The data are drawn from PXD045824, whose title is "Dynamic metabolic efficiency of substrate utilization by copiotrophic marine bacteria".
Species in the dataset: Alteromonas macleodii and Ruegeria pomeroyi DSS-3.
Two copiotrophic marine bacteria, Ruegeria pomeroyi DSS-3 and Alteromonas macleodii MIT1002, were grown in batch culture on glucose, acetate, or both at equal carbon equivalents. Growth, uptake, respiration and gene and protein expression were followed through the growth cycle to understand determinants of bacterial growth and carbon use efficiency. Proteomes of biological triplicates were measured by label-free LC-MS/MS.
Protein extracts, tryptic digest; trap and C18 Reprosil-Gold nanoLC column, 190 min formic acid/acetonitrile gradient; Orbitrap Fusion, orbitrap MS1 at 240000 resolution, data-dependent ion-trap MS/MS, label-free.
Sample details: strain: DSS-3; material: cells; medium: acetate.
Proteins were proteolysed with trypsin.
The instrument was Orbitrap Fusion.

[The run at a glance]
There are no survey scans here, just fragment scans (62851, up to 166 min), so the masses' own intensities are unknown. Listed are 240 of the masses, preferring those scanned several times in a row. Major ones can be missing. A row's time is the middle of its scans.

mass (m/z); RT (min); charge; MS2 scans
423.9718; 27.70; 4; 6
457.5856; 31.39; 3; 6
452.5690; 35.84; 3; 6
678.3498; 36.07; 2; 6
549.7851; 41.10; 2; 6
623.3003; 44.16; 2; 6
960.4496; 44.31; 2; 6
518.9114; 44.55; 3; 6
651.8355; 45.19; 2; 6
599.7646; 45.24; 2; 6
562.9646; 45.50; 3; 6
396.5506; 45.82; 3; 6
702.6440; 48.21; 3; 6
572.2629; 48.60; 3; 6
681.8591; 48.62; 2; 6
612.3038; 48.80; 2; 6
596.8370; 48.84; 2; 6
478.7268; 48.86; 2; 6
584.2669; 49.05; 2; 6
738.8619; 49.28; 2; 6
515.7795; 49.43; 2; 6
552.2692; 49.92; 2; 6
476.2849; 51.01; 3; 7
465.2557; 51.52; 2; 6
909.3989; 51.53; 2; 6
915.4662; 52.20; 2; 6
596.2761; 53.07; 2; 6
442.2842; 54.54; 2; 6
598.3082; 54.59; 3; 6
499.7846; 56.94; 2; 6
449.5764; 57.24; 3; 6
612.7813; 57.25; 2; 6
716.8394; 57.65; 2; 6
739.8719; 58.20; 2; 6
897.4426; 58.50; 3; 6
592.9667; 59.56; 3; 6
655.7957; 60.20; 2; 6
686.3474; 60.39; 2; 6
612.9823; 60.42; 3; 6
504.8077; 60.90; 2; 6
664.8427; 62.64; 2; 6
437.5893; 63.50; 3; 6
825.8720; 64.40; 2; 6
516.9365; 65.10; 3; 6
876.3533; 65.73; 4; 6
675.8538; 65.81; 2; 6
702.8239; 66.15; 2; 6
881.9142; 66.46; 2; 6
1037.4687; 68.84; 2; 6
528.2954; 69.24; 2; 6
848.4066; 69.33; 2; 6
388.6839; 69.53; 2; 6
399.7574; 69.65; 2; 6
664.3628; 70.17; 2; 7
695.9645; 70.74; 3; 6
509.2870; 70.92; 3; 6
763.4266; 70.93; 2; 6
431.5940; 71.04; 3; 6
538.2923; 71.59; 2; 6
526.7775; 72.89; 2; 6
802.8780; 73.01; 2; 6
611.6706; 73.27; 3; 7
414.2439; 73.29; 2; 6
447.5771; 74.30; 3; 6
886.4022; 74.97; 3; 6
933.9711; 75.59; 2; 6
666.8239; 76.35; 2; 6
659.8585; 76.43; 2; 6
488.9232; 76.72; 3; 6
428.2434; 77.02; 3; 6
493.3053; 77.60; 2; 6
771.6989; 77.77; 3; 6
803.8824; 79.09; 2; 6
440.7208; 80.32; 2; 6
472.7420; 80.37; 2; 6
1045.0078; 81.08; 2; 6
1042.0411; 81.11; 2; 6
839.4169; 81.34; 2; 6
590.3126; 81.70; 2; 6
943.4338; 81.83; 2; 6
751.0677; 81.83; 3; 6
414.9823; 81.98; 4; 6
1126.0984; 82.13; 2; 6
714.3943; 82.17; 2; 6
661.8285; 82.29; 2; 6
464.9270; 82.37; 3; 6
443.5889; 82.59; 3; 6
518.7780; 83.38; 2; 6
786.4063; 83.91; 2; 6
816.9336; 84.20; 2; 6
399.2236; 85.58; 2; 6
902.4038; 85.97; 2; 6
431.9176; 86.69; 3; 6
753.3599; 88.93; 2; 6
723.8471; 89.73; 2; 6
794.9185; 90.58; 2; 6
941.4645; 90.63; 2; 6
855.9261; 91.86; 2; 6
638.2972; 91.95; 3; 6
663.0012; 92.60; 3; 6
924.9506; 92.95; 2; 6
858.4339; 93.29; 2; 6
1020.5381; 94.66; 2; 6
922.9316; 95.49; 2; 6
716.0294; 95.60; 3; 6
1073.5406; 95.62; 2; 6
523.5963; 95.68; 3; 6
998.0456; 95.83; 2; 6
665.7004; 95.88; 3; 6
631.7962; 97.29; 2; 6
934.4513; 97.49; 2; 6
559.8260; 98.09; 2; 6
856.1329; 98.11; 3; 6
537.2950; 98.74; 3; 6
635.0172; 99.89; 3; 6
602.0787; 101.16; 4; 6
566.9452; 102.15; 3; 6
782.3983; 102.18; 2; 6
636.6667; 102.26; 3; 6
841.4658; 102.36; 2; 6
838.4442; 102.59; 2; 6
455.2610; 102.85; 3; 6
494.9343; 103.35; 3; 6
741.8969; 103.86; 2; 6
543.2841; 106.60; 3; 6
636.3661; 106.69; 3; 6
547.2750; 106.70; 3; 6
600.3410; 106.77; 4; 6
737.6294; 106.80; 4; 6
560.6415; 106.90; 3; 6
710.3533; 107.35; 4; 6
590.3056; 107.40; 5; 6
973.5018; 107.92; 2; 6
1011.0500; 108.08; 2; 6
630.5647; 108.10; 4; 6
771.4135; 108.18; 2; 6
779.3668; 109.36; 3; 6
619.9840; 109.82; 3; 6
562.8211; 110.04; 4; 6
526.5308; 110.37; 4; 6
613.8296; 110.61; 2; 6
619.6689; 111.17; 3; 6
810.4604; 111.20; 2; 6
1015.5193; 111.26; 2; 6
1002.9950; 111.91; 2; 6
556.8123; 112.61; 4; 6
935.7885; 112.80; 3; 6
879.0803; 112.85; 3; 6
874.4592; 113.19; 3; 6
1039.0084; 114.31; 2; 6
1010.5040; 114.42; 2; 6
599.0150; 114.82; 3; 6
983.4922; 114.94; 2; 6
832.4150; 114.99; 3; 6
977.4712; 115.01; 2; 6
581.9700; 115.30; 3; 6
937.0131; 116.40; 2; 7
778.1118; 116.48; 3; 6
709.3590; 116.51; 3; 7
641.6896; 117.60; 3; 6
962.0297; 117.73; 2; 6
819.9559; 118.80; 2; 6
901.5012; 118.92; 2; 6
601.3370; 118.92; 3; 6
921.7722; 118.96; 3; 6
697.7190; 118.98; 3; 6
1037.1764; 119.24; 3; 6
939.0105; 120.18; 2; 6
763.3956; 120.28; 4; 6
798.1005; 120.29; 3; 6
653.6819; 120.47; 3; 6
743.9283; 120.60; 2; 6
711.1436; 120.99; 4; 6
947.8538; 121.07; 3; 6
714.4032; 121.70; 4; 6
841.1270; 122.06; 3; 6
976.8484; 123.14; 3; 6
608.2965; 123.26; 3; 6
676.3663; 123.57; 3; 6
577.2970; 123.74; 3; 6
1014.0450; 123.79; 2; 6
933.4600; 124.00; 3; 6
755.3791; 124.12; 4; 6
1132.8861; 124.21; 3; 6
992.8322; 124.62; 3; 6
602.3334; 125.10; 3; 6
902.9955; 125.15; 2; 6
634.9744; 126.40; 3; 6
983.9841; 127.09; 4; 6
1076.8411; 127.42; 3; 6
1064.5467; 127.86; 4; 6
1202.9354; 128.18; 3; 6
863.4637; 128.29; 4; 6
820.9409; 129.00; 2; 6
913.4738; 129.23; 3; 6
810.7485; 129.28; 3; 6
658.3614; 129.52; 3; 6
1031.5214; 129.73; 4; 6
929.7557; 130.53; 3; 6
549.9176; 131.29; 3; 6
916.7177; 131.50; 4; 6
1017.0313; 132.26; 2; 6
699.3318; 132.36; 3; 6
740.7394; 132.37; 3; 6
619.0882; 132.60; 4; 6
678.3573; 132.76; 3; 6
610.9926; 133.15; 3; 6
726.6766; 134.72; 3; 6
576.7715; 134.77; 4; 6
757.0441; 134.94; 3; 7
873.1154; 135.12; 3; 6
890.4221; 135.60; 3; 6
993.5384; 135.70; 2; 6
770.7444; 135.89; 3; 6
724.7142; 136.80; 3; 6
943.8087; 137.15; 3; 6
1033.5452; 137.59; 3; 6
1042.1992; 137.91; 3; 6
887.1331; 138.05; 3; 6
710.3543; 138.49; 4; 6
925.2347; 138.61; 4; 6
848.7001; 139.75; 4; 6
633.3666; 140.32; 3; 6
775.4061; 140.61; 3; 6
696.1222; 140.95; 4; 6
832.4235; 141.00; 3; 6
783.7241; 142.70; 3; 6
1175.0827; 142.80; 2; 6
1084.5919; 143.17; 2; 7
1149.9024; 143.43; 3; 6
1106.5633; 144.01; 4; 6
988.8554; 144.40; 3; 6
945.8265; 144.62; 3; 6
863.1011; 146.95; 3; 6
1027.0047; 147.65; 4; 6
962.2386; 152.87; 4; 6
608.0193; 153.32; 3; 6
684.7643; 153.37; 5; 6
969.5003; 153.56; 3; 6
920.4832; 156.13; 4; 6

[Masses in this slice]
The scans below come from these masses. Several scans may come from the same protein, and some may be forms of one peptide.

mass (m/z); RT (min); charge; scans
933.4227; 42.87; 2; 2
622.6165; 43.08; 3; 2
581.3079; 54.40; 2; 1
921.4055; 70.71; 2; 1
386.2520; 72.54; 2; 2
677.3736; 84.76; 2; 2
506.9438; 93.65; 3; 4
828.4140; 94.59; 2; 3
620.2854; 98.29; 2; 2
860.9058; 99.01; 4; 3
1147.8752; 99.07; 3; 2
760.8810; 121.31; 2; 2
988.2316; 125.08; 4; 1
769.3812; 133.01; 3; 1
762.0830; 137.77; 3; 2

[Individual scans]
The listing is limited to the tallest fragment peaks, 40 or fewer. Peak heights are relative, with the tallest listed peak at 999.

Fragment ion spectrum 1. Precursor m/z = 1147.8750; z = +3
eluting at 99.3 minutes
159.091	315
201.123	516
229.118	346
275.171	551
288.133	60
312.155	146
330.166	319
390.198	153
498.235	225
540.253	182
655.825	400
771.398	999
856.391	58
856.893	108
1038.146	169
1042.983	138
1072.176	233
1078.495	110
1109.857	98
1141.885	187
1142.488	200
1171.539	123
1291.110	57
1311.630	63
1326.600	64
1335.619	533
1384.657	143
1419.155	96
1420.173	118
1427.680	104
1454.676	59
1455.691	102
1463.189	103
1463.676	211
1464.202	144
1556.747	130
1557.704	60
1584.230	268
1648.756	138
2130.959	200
Candidates, best first:
1. DITWASGLDENGRPIFNEDNRPGDPAAAADGAK with an M+1 precursor (prob. 0.85)
Peak labels: [(771.40, "y9"), (275.17, "y3"), (1335.62, "b24++"), (201.12, "a2"), (655.83, "y14++"), (229.12, "b2"), (330.17, "b3"), (159.09, "immonium W"), (498.24, "b4-H2O"), (2130.96, "b19"), (390.20, "y4"), (312.16, "b3-H2O"), (1427.68, "y28++"), (1463.19, "y29++"), (1419.16, "y28-NH3++"), (1326.60, "b24-H2O++"), (288.13, "internal TW"), (1454.68, "y29-NH3++")]

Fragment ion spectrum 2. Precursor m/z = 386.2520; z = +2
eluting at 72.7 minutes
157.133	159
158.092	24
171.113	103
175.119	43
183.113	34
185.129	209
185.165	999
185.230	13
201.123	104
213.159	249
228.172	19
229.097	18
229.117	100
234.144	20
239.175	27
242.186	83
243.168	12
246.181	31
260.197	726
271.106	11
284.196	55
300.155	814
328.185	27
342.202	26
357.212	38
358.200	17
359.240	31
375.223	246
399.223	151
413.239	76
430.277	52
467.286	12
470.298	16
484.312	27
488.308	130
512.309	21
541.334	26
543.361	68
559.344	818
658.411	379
Candidates, best first:
1. IVALDLK (prob. 0.98)
Peak labels: [(185.17, "a2"), (559.34, "y5"), (300.16, "internal ALD"), (260.20, "y2"), (658.41, "y6"), (213.16, "b2"), (375.22, "y3"), (185.13, "internal AL"), (157.13, "internal AL-CO"), (399.22, "internal VALD"), (488.31, "y4"), (201.12, "internal LD-CO"), (171.11, "internal VA"), (229.12, "internal LD"), (242.19, "y2-H2O"), (413.24, "internal ALDL"), (284.20, "b3"), (357.21, "y3-H2O"), (484.31, "a5"), (541.33, "y5-H2O"), (342.20, "internal LDL"), (512.31, "b5"), (358.20, "y3-NH3"), (470.30, "y4-H2O"), (243.17, "y2-NH3")]

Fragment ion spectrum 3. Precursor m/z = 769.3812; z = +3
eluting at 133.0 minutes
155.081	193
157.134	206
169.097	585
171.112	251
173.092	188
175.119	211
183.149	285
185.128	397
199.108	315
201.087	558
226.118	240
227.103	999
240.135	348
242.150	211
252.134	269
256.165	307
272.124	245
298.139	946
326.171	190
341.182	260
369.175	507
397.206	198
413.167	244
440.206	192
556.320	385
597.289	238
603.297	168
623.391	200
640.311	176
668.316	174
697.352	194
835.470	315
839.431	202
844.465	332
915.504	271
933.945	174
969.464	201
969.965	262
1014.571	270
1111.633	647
Candidates, best first: unassigned

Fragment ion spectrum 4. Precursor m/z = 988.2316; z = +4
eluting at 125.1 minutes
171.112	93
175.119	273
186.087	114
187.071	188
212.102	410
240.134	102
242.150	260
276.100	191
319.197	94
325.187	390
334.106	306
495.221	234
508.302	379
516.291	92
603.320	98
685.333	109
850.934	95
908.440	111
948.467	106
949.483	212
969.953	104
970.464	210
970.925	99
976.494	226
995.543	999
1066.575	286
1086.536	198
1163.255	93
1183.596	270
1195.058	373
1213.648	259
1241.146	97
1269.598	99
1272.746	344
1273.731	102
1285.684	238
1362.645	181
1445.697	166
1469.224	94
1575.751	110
Candidates, best first: no peptide assigned
A peptide near this m/z would explain some peaks: LQGGAFPGGPADFTAMC[+57.0215]AFAPYNLPHVR [z=3] - y1 175.12, b2 242.15, y4 508.30, y8 995.54, y9 1066.58, y10 1213.65, y13 1575.75

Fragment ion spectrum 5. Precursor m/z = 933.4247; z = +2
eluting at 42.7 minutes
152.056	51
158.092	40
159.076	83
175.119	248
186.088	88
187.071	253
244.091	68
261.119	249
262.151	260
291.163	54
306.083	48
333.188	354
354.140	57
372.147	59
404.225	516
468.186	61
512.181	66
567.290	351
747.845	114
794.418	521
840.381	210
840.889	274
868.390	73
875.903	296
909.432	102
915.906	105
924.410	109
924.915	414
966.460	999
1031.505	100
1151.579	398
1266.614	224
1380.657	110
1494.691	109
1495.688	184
Candidates, best first:
1. DAGQNNDGKGDNLYAASR (prob. 0.99)
Peak labels: [(966.46, "y9"), (794.42, "y7"), (404.23, "y4"), (924.92, "precursor-NH3++"), (1151.58, "y11"), (333.19, "y3"), (567.29, "y5"), (875.90, "y17++"), (840.89, "y16++ isotope"), (262.15, "y2"), (187.07, "b2"), (175.12, "y1"), (1266.61, "y12"), (840.38, "y16++"), (1495.69, "y14 isotope"), (747.85, "y14++"), (1380.66, "y13"), (1494.69, "y14"), (924.41, "precursor-H2O++"), (909.43, "y8"), (186.09, "internal GQ"), (159.08, "a2"), (244.09, "b3"), (468.19, "b5-H2O"), (372.15, "b4"), (354.14, "b4-H2O"), (158.09, "y1-NH3")]

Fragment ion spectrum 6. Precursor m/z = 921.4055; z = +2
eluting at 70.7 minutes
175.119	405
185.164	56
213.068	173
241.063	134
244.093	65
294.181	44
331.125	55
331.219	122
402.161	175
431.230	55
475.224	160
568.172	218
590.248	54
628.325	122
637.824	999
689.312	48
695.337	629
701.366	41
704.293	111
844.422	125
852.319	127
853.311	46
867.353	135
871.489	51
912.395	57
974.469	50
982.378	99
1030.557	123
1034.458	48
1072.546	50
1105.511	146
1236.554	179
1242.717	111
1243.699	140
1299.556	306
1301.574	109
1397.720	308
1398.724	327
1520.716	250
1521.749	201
Candidates, best first: unknown

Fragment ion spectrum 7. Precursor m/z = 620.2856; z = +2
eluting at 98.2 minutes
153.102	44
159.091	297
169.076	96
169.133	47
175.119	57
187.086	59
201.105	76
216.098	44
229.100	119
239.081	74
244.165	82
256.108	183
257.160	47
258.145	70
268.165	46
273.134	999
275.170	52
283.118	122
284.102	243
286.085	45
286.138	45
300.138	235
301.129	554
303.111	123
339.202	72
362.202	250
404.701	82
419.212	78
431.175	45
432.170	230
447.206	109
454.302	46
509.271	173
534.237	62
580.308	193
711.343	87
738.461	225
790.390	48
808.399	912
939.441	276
Candidates, best first:
1. NWMPMAFSQK (prob. 0.99)
Peak labels: [(273.13, "a2"), (808.40, "y7"), (301.13, "b2"), (159.09, "immonium W"), (939.44, "y8"), (362.20, "y3"), (284.10, "b2-NH3"), (300.14, "internal PMA"), (432.17, "b3"), (580.31, "y5"), (509.27, "y4"), (283.12, "b2-H2O"), (229.10, "internal MP"), (447.21, "internal PMAF"), (711.34, "y6"), (404.70, "y7++"), (201.11, "internal MP-CO"), (258.15, "y2-NH3"), (534.24, "internal PMAFS"), (275.17, "y2"), (790.39, "y7-H2O"), (257.16, "y2-H2O"), (431.18, "internal MPMA"), (216.10, "internal SQ")]

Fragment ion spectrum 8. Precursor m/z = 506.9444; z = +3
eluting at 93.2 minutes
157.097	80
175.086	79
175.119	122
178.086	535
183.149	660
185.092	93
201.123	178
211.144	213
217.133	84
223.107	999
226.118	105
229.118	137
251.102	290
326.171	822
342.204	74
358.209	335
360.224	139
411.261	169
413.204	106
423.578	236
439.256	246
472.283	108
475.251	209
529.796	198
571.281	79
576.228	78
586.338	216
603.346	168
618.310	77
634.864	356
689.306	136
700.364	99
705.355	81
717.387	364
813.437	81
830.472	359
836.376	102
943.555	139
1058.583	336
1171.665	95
Candidates, best first:
1. YSPLDILNKDNVK (prob. 0.99)
Peak labels: [(223.11, "a2"), (326.17, "internal PLD"), (183.15, "internal PL-CO"), (717.39, "y6"), (830.47, "y7"), (634.86, "y11++"), (1058.58, "y9"), (251.10, "b2"), (439.26, "internal PLDI"), (423.58, "y11+++"), (586.34, "y10++"), (211.14, "internal PL"), (475.25, "y4"), (529.80, "y9++"), (201.12, "internal LD-CO"), (603.35, "y5"), (360.22, "y3"), (943.56, "y8"), (229.12, "internal LD"), (472.28, "y8++"), (413.20, "internal SPLD"), (700.36, "y6-NH3"), (1171.67, "y10"), (185.09, "internal SP"), (157.10, "internal SP-CO"), (342.20, "internal LDI")]

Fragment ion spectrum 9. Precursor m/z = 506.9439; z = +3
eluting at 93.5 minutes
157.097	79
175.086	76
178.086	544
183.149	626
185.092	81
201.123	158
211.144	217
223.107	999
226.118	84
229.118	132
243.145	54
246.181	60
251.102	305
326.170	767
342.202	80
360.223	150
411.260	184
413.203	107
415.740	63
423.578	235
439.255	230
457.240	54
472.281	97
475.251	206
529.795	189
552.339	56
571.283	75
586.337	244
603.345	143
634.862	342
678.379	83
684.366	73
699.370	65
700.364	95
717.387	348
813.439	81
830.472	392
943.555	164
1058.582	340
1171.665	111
The same precursor as scan 8 and at about the same time. Recurring here: scan 8's y8, y8++, y9, y9++, y10, y10++, y11++ and y11+++.
Candidates, best first:
1. YSPLDILNKDNVK (prob. 0.99)
Peak labels: [(223.11, "a2"), (326.17, "internal PLD"), (183.15, "internal PL-CO"), (830.47, "y7"), (717.39, "y6"), (634.86, "y11++"), (1058.58, "y9"), (251.10, "b2"), (586.34, "y10++"), (423.58, "y11+++"), (439.26, "internal PLDI"), (211.14, "internal PL"), (475.25, "y4"), (529.80, "y9++"), (943.56, "y8"), (201.12, "internal LD-CO"), (360.22, "y3"), (603.35, "y5"), (229.12, "internal LD"), (1171.67, "y10"), (413.20, "internal SPLD"), (472.28, "y8++"), (700.36, "y6-NH3"), (678.38, "y12++"), (813.44, "y7-NH3"), (185.09, "internal SP"), (342.20, "internal LDI"), (157.10, "internal SP-CO"), (699.37, "y6-H2O"), (415.74, "y7++"), (246.18, "y2"), (552.34, "internal PLDIL"), (243.15, "internal NK"), (457.24, "y4-H2O")]

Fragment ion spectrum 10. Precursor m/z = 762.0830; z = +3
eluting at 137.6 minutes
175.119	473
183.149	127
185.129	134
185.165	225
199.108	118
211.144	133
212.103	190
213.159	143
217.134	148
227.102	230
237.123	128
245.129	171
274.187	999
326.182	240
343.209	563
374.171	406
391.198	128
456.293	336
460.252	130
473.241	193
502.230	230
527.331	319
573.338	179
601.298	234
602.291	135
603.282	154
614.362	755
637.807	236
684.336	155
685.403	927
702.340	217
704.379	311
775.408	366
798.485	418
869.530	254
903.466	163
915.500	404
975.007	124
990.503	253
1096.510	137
Candidates, best first:
1. VLPEFVQTPFEQALASAIPAR (prob. 0.90)
Peak labels: [(614.36, "y6"), (343.21, "y3"), (175.12, "y1"), (798.49, "y8"), (374.17, "internal PEF"), (456.29, "y4"), (527.33, "y5"), (869.53, "y9"), (326.18, "y3-NH3"), (601.30, "internal PEFVQ"), (227.10, "internal PE"), (502.23, "internal PFEQ"), (185.17, "a2"), (473.24, "internal PEFV"), (245.13, "internal PF"), (217.13, "internal PF-CO"), (213.16, "b2"), (185.13, "internal AL"), (211.14, "internal LP"), (183.15, "internal LP-CO"), (199.11, "internal TP")]

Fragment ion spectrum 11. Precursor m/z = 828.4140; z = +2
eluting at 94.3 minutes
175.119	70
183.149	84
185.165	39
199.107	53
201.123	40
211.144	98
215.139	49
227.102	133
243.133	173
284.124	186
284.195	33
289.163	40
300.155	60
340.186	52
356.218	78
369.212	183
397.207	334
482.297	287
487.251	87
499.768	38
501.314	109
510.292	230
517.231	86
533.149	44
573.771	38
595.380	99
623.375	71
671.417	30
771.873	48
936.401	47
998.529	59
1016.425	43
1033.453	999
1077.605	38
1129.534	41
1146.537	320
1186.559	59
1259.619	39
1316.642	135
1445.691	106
Candidates, best first:
1. LPEGILPC[+57.0215]C[+57.0215]DVINR (prob. 0.99)
Peak labels: [(1033.45, "y8"), (397.21, "b4"), (1146.54, "y9"), (482.30, "a5"), (510.29, "b5"), (284.12, "internal PEG"), (369.21, "a4"), (1316.64, "y11"), (227.10, "internal PE"), (501.31, "y4"), (1445.69, "y12"), (595.38, "a6"), (211.14, "b2"), (517.23, "y8++"), (183.15, "a2"), (623.38, "b6"), (175.12, "y1"), (300.16, "internal EGI"), (199.11, "internal PE-CO"), (340.19, "b3"), (771.87, "y13++"), (936.40, "y7"), (533.15, "internal PC[+57.0215]C[+57.0215]D"), (1016.43, "y8-NH3"), (289.16, "y2"), (1259.62, "y10"), (573.77, "y9++"), (284.20, "internal GIL")]
Further peaks fit a co-eluting peptide: IELIGPDTDLTPDAGK [z=2] - b2 243.13, b3 356.22, y5 487.25, y11 1129.53, y12 1186.56

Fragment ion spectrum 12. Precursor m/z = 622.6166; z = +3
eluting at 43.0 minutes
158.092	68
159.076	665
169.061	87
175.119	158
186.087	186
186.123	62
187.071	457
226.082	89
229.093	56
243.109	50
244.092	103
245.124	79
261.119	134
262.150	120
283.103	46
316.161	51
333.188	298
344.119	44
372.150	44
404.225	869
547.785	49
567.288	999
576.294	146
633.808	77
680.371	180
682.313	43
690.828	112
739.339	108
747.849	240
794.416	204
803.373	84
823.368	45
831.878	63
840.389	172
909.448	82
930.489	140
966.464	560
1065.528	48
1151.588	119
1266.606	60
The same neutral mass as scan 5, at another charge and at about the same time. The peaks in common include scan 5's y5, y7, y8, y9, y11, y12, y14++ and y16++.
Candidates, best first:
1. DAGQNNDGKGDNLYAASR (prob. 0.99)
Peak labels: [(567.29, "y5"), (404.23, "y4"), (159.08, "a2"), (966.46, "y9"), (187.07, "b2"), (333.19, "y3"), (747.85, "y14++"), (794.42, "y7"), (186.09, "internal GQ"), (680.37, "y6"), (840.39, "y16++"), (175.12, "y1"), (576.29, "y11++"), (262.15, "y2"), (1151.59, "y11"), (690.83, "y13++"), (739.34, "y14-NH3++"), (244.09, "b3"), (226.08, "b3-H2O"), (169.06, "b2-H2O"), (803.37, "y15-NH3++"), (909.45, "y8"), (245.12, "y2-NH3"), (633.81, "y12++"), (158.09, "y1-NH3"), (831.88, "y16-NH3++"), (186.12, "internal GK"), (1266.61, "y12"), (229.09, "internal NN"), (316.16, "y3-NH3"), (243.11, "internal QN"), (547.79, "y10++"), (344.12, "internal NND"), (372.15, "b4"), (682.31, "y13-NH3++")]

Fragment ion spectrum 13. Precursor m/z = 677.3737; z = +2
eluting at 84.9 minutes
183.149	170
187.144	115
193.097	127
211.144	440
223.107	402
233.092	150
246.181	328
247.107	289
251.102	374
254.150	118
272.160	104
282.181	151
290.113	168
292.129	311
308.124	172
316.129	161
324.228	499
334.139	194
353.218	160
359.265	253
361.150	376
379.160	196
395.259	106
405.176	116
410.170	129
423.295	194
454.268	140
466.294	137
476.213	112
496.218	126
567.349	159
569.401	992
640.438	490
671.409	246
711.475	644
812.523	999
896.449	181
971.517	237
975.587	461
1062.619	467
Candidates, best first:
1. AGYSYTAAPLIVK (prob. 0.99)
Peak labels: [(812.52, "y8"), (569.40, "y5"), (711.48, "y7"), (324.23, "internal PLI"), (640.44, "y6"), (1062.62, "y10"), (975.59, "y9"), (211.14, "internal PL"), (223.11, "internal YS-CO"), (361.15, "b4-H2O"), (251.10, "internal YS"), (246.18, "y2"), (292.13, "b3"), (359.27, "y3"), (379.16, "b4"), (423.30, "internal PLIV"), (308.12, "internal GYS"), (183.15, "internal PL-CO"), (290.11, "internal GYS-H2O"), (353.22, "internal AAPL"), (282.18, "internal APL"), (233.09, "internal YS-H2O")]

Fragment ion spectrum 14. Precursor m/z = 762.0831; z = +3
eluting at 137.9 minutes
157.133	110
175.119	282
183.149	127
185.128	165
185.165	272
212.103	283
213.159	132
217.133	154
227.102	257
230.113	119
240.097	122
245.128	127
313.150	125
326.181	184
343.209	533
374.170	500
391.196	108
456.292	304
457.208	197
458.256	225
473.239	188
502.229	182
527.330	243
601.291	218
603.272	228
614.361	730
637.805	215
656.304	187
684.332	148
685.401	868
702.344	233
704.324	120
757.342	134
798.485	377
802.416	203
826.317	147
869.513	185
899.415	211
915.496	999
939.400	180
The same precursor as scan 10 and at about the same time. The peaks in common include scan 10's b2, y1, y3, y4, y5, y6, y8 and y9.
Candidates, best first:
1. VLPEFVQTPFEQALASAIPAR (prob. 0.90)
Peak labels: [(614.36, "y6"), (343.21, "y3"), (374.17, "internal PEF"), (798.49, "y8"), (456.29, "y4"), (212.10, "internal ASA-H2O"), (175.12, "y1"), (185.17, "a2"), (527.33, "y5"), (702.34, "internal PEFVQT"), (473.24, "internal PEFV"), (869.51, "y9"), (326.18, "y3-NH3"), (502.23, "internal PFEQ"), (213.16, "b2"), (230.11, "internal ASA")]

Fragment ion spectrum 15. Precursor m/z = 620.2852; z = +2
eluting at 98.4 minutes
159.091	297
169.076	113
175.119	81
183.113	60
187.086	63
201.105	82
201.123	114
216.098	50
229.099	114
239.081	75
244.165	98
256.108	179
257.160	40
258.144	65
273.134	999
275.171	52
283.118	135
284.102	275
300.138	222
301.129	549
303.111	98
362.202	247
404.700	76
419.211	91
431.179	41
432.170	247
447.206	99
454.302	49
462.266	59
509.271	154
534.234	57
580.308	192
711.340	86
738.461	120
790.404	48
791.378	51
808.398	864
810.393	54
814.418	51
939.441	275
Same precursor as scan 7 and at about the same time. The peaks in common include that scan's b3, y2, y3, y4, y5, y7, y7++ and y8.
Candidates, best first:
1. NWMPMAFSQK (prob. 0.99)
Peak labels: [(273.13, "a2"), (808.40, "y7"), (301.13, "b2"), (159.09, "immonium W"), (939.44, "y8"), (284.10, "b2-NH3"), (432.17, "b3"), (362.20, "y3"), (300.14, "internal PMA"), (580.31, "y5"), (509.27, "y4"), (283.12, "b2-H2O"), (229.10, "internal MP"), (447.21, "internal PMAF"), (201.11, "internal MP-CO"), (404.70, "y7++"), (258.14, "y2-NH3"), (534.23, "internal PMAFS"), (275.17, "y2"), (791.38, "y7-NH3"), (216.10, "internal SQ"), (431.18, "internal MPMA"), (257.16, "y2-H2O")]

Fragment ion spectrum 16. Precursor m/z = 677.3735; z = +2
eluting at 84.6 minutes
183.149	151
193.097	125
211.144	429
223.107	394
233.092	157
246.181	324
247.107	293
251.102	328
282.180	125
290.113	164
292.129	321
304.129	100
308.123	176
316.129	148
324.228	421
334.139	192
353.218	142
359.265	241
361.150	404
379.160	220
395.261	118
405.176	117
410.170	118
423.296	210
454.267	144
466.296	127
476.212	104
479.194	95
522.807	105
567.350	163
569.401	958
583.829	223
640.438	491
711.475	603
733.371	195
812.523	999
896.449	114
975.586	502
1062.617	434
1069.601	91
Same precursor as scan 13 and at about the same time. Shared peaks include that scan's y2, y3, y5, y6, y7, y8, y9 and y10.
Candidates, best first:
1. AGYSYTAAPLIVK (prob. 0.99)
Peak labels: [(812.52, "y8"), (569.40, "y5"), (711.48, "y7"), (975.59, "y9"), (640.44, "y6"), (1062.62, "y10"), (211.14, "internal PL"), (324.23, "internal PLI"), (361.15, "b4-H2O"), (223.11, "internal YS-CO"), (251.10, "internal YS"), (246.18, "y2"), (292.13, "b3"), (359.27, "y3"), (379.16, "b4"), (423.30, "internal PLIV"), (308.12, "internal GYS"), (290.11, "internal GYS-H2O"), (233.09, "internal YS-H2O"), (183.15, "internal PL-CO"), (353.22, "internal AAPL"), (282.18, "internal APL"), (522.81, "y10-H2O++")]

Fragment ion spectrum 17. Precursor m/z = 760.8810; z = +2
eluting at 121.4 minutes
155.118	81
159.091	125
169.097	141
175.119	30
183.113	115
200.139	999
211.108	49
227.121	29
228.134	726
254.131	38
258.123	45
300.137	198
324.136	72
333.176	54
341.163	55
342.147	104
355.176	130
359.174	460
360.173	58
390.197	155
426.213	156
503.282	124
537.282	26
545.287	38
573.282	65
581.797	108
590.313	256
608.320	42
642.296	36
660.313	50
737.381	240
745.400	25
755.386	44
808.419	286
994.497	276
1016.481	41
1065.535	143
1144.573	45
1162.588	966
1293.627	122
Candidates, best first:
1. NLMPAWAFSLGGEK (prob. 0.99)
Peak labels: [(200.14, "a2"), (1162.59, "y11"), (228.13, "b2"), (359.17, "b3"), (808.42, "y8"), (994.50, "y9"), (590.31, "y6"), (737.38, "y7"), (300.14, "internal MPA"), (426.21, "internal PAWA"), (390.20, "y4"), (1065.54, "y10"), (169.10, "internal PA"), (355.18, "internal PAW"), (159.09, "immonium W"), (503.28, "y5"), (1293.63, "y12"), (581.80, "y11++"), (342.15, "b3-NH3"), (573.28, "y6-NH3"), (341.16, "b3-H2O"), (333.18, "y3"), (660.31, "internal PAWAFS"), (211.11, "b2-NH3"), (258.12, "internal AW"), (1144.57, "y11-H2O")]

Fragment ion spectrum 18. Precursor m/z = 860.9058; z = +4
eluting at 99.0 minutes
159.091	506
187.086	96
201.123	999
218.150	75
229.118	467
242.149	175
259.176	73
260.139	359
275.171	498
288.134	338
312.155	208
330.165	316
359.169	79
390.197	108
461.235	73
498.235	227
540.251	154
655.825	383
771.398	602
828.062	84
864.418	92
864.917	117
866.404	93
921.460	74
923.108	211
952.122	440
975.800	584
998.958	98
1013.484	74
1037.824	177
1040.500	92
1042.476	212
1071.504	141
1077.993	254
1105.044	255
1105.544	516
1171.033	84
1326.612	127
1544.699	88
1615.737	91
Candidates, best first:
1. DITWASGLDENGRPIFNEDNRPGDPAAAADGAK (prob. 0.90)
Peak labels: [(201.12, "a2"), (771.40, "y9"), (975.80, "y29+++"), (159.09, "immonium W"), (275.17, "y3"), (229.12, "b2"), (952.12, "y28+++"), (655.83, "y14++"), (260.14, "internal TW-CO"), (288.13, "internal TW"), (330.17, "b3"), (498.24, "b4-H2O"), (312.16, "b3-H2O"), (1037.82, "y30+++"), (1071.50, "y31+++"), (1326.61, "b24-H2O++"), (390.20, "y4"), (866.40, "y25+++"), (1040.50, "y12"), (828.06, "y24+++"), (359.17, "internal TWA"), (218.15, "y2"), (1013.48, "y20++"), (461.24, "y5")]

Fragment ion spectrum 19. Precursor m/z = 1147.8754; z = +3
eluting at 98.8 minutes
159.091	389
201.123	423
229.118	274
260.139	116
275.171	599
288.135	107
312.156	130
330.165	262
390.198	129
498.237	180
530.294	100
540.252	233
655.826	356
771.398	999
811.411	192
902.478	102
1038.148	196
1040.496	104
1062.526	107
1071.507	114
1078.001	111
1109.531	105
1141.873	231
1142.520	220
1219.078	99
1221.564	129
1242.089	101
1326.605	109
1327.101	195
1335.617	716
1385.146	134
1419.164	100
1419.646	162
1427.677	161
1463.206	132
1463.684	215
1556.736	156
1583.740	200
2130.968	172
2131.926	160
Candidates, best first:
1. DITWASGLDENGRPIFNEDNRPGDPAAAADGAK with an M+1 precursor (prob. 0.90)
Peak labels: [(771.40, "y9"), (1335.62, "b24++"), (275.17, "y3"), (201.12, "a2"), (159.09, "immonium W"), (655.83, "y14++"), (229.12, "b2"), (330.17, "b3"), (1141.87, "precursor-NH3+++"), (1327.10, "b24-NH3++"), (498.24, "b4-H2O"), (2130.97, "b19"), (1419.65, "b26++"), (1427.68, "y28++"), (312.16, "b3-H2O"), (390.20, "y4"), (260.14, "internal TW-CO"), (1071.51, "y31+++"), (1326.61, "b24-H2O++"), (288.14, "internal TW"), (1040.50, "y12"), (1419.16, "y28-NH3++")]

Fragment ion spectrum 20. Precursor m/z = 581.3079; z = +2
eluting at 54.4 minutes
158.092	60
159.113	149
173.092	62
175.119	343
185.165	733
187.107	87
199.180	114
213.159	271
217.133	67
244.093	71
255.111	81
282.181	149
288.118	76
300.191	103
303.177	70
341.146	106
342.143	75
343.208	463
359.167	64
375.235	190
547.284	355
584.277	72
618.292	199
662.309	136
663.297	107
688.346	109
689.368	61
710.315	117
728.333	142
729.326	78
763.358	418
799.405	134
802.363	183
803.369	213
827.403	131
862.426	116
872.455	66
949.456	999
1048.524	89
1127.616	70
Candidates, best first:
1. IVSVTDGDTVR (prob. 0.99)
Peak labels: [(949.46, "y9"), (185.17, "a2"), (763.36, "y7"), (547.28, "y5"), (175.12, "y1"), (213.16, "b2"), (375.24, "y3"), (159.11, "internal VS-CO"), (282.18, "b3-H2O"), (662.31, "y6"), (862.43, "y8"), (300.19, "b3"), (1048.52, "y10"), (187.11, "internal VS"), (158.09, "y1-NH3")]

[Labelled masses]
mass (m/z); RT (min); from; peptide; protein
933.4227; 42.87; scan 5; DAGQNNDGKGDNLYAASR; Quinoprotein ethanol dehydrogenase (Q5LTA6)
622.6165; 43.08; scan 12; DAGQNNDGKGDNLYAASR; Quinoprotein ethanol dehydrogenase (Q5LTA6)
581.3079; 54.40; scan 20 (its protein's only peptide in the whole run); IVSVTDGDTVR; Thermonuclease family protein (Q5LPQ9) (rests on one peptide)
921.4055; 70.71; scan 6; unknown; -
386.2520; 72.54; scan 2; IVALDLK; Quinoprotein ethanol dehydrogenase (Q5LTA6)
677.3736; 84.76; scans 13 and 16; AGYSYTAAPLIVK; Quinoprotein ethanol dehydrogenase (Q5LTA6)
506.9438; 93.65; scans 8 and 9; YSPLDILNKDNVK; Quinoprotein ethanol dehydrogenase (Q5LTA6)
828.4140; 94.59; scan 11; LPEGILPC[+57.0215]C[+57.0215]DVINR; Quinoprotein ethanol dehydrogenase (Q5LTA6)
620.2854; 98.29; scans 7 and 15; NWMPMAFSQK; Quinoprotein ethanol dehydrogenase (Q5LTA6)
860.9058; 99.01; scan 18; DITWASGLDENGRPIFNEDNRPGDPAAAADGAK; Quinoprotein ethanol dehydrogenase (Q5LTA6)
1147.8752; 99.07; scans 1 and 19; DITWASGLDENGRPIFNEDNRPGDPAAAADGAK with an M+1 precursor; Quinoprotein ethanol dehydrogenase (Q5LTA6)
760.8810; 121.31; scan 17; NLMPAWAFSLGGEK; Quinoprotein ethanol dehydrogenase (Q5LTA6)
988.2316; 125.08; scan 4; unknown; -
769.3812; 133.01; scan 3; unknown; -
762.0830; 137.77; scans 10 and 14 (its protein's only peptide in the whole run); VLPEFVQTPFEQALASAIPAR; Uncharacterized protein (Q5LX10) (rests on one peptide)

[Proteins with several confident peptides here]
- Scans 1, 2, 5, 7, 8, 9, 11, 12, 13, 15, 16, 17, 18 and 19: 8 peptides of Quinoprotein ethanol dehydrogenase (SPO1508, Q5LTA6). These scans cover residues 68-94, 136-149, 167-173, 188-200, 298-315, 385-417 and 432-441 of its 606 residues.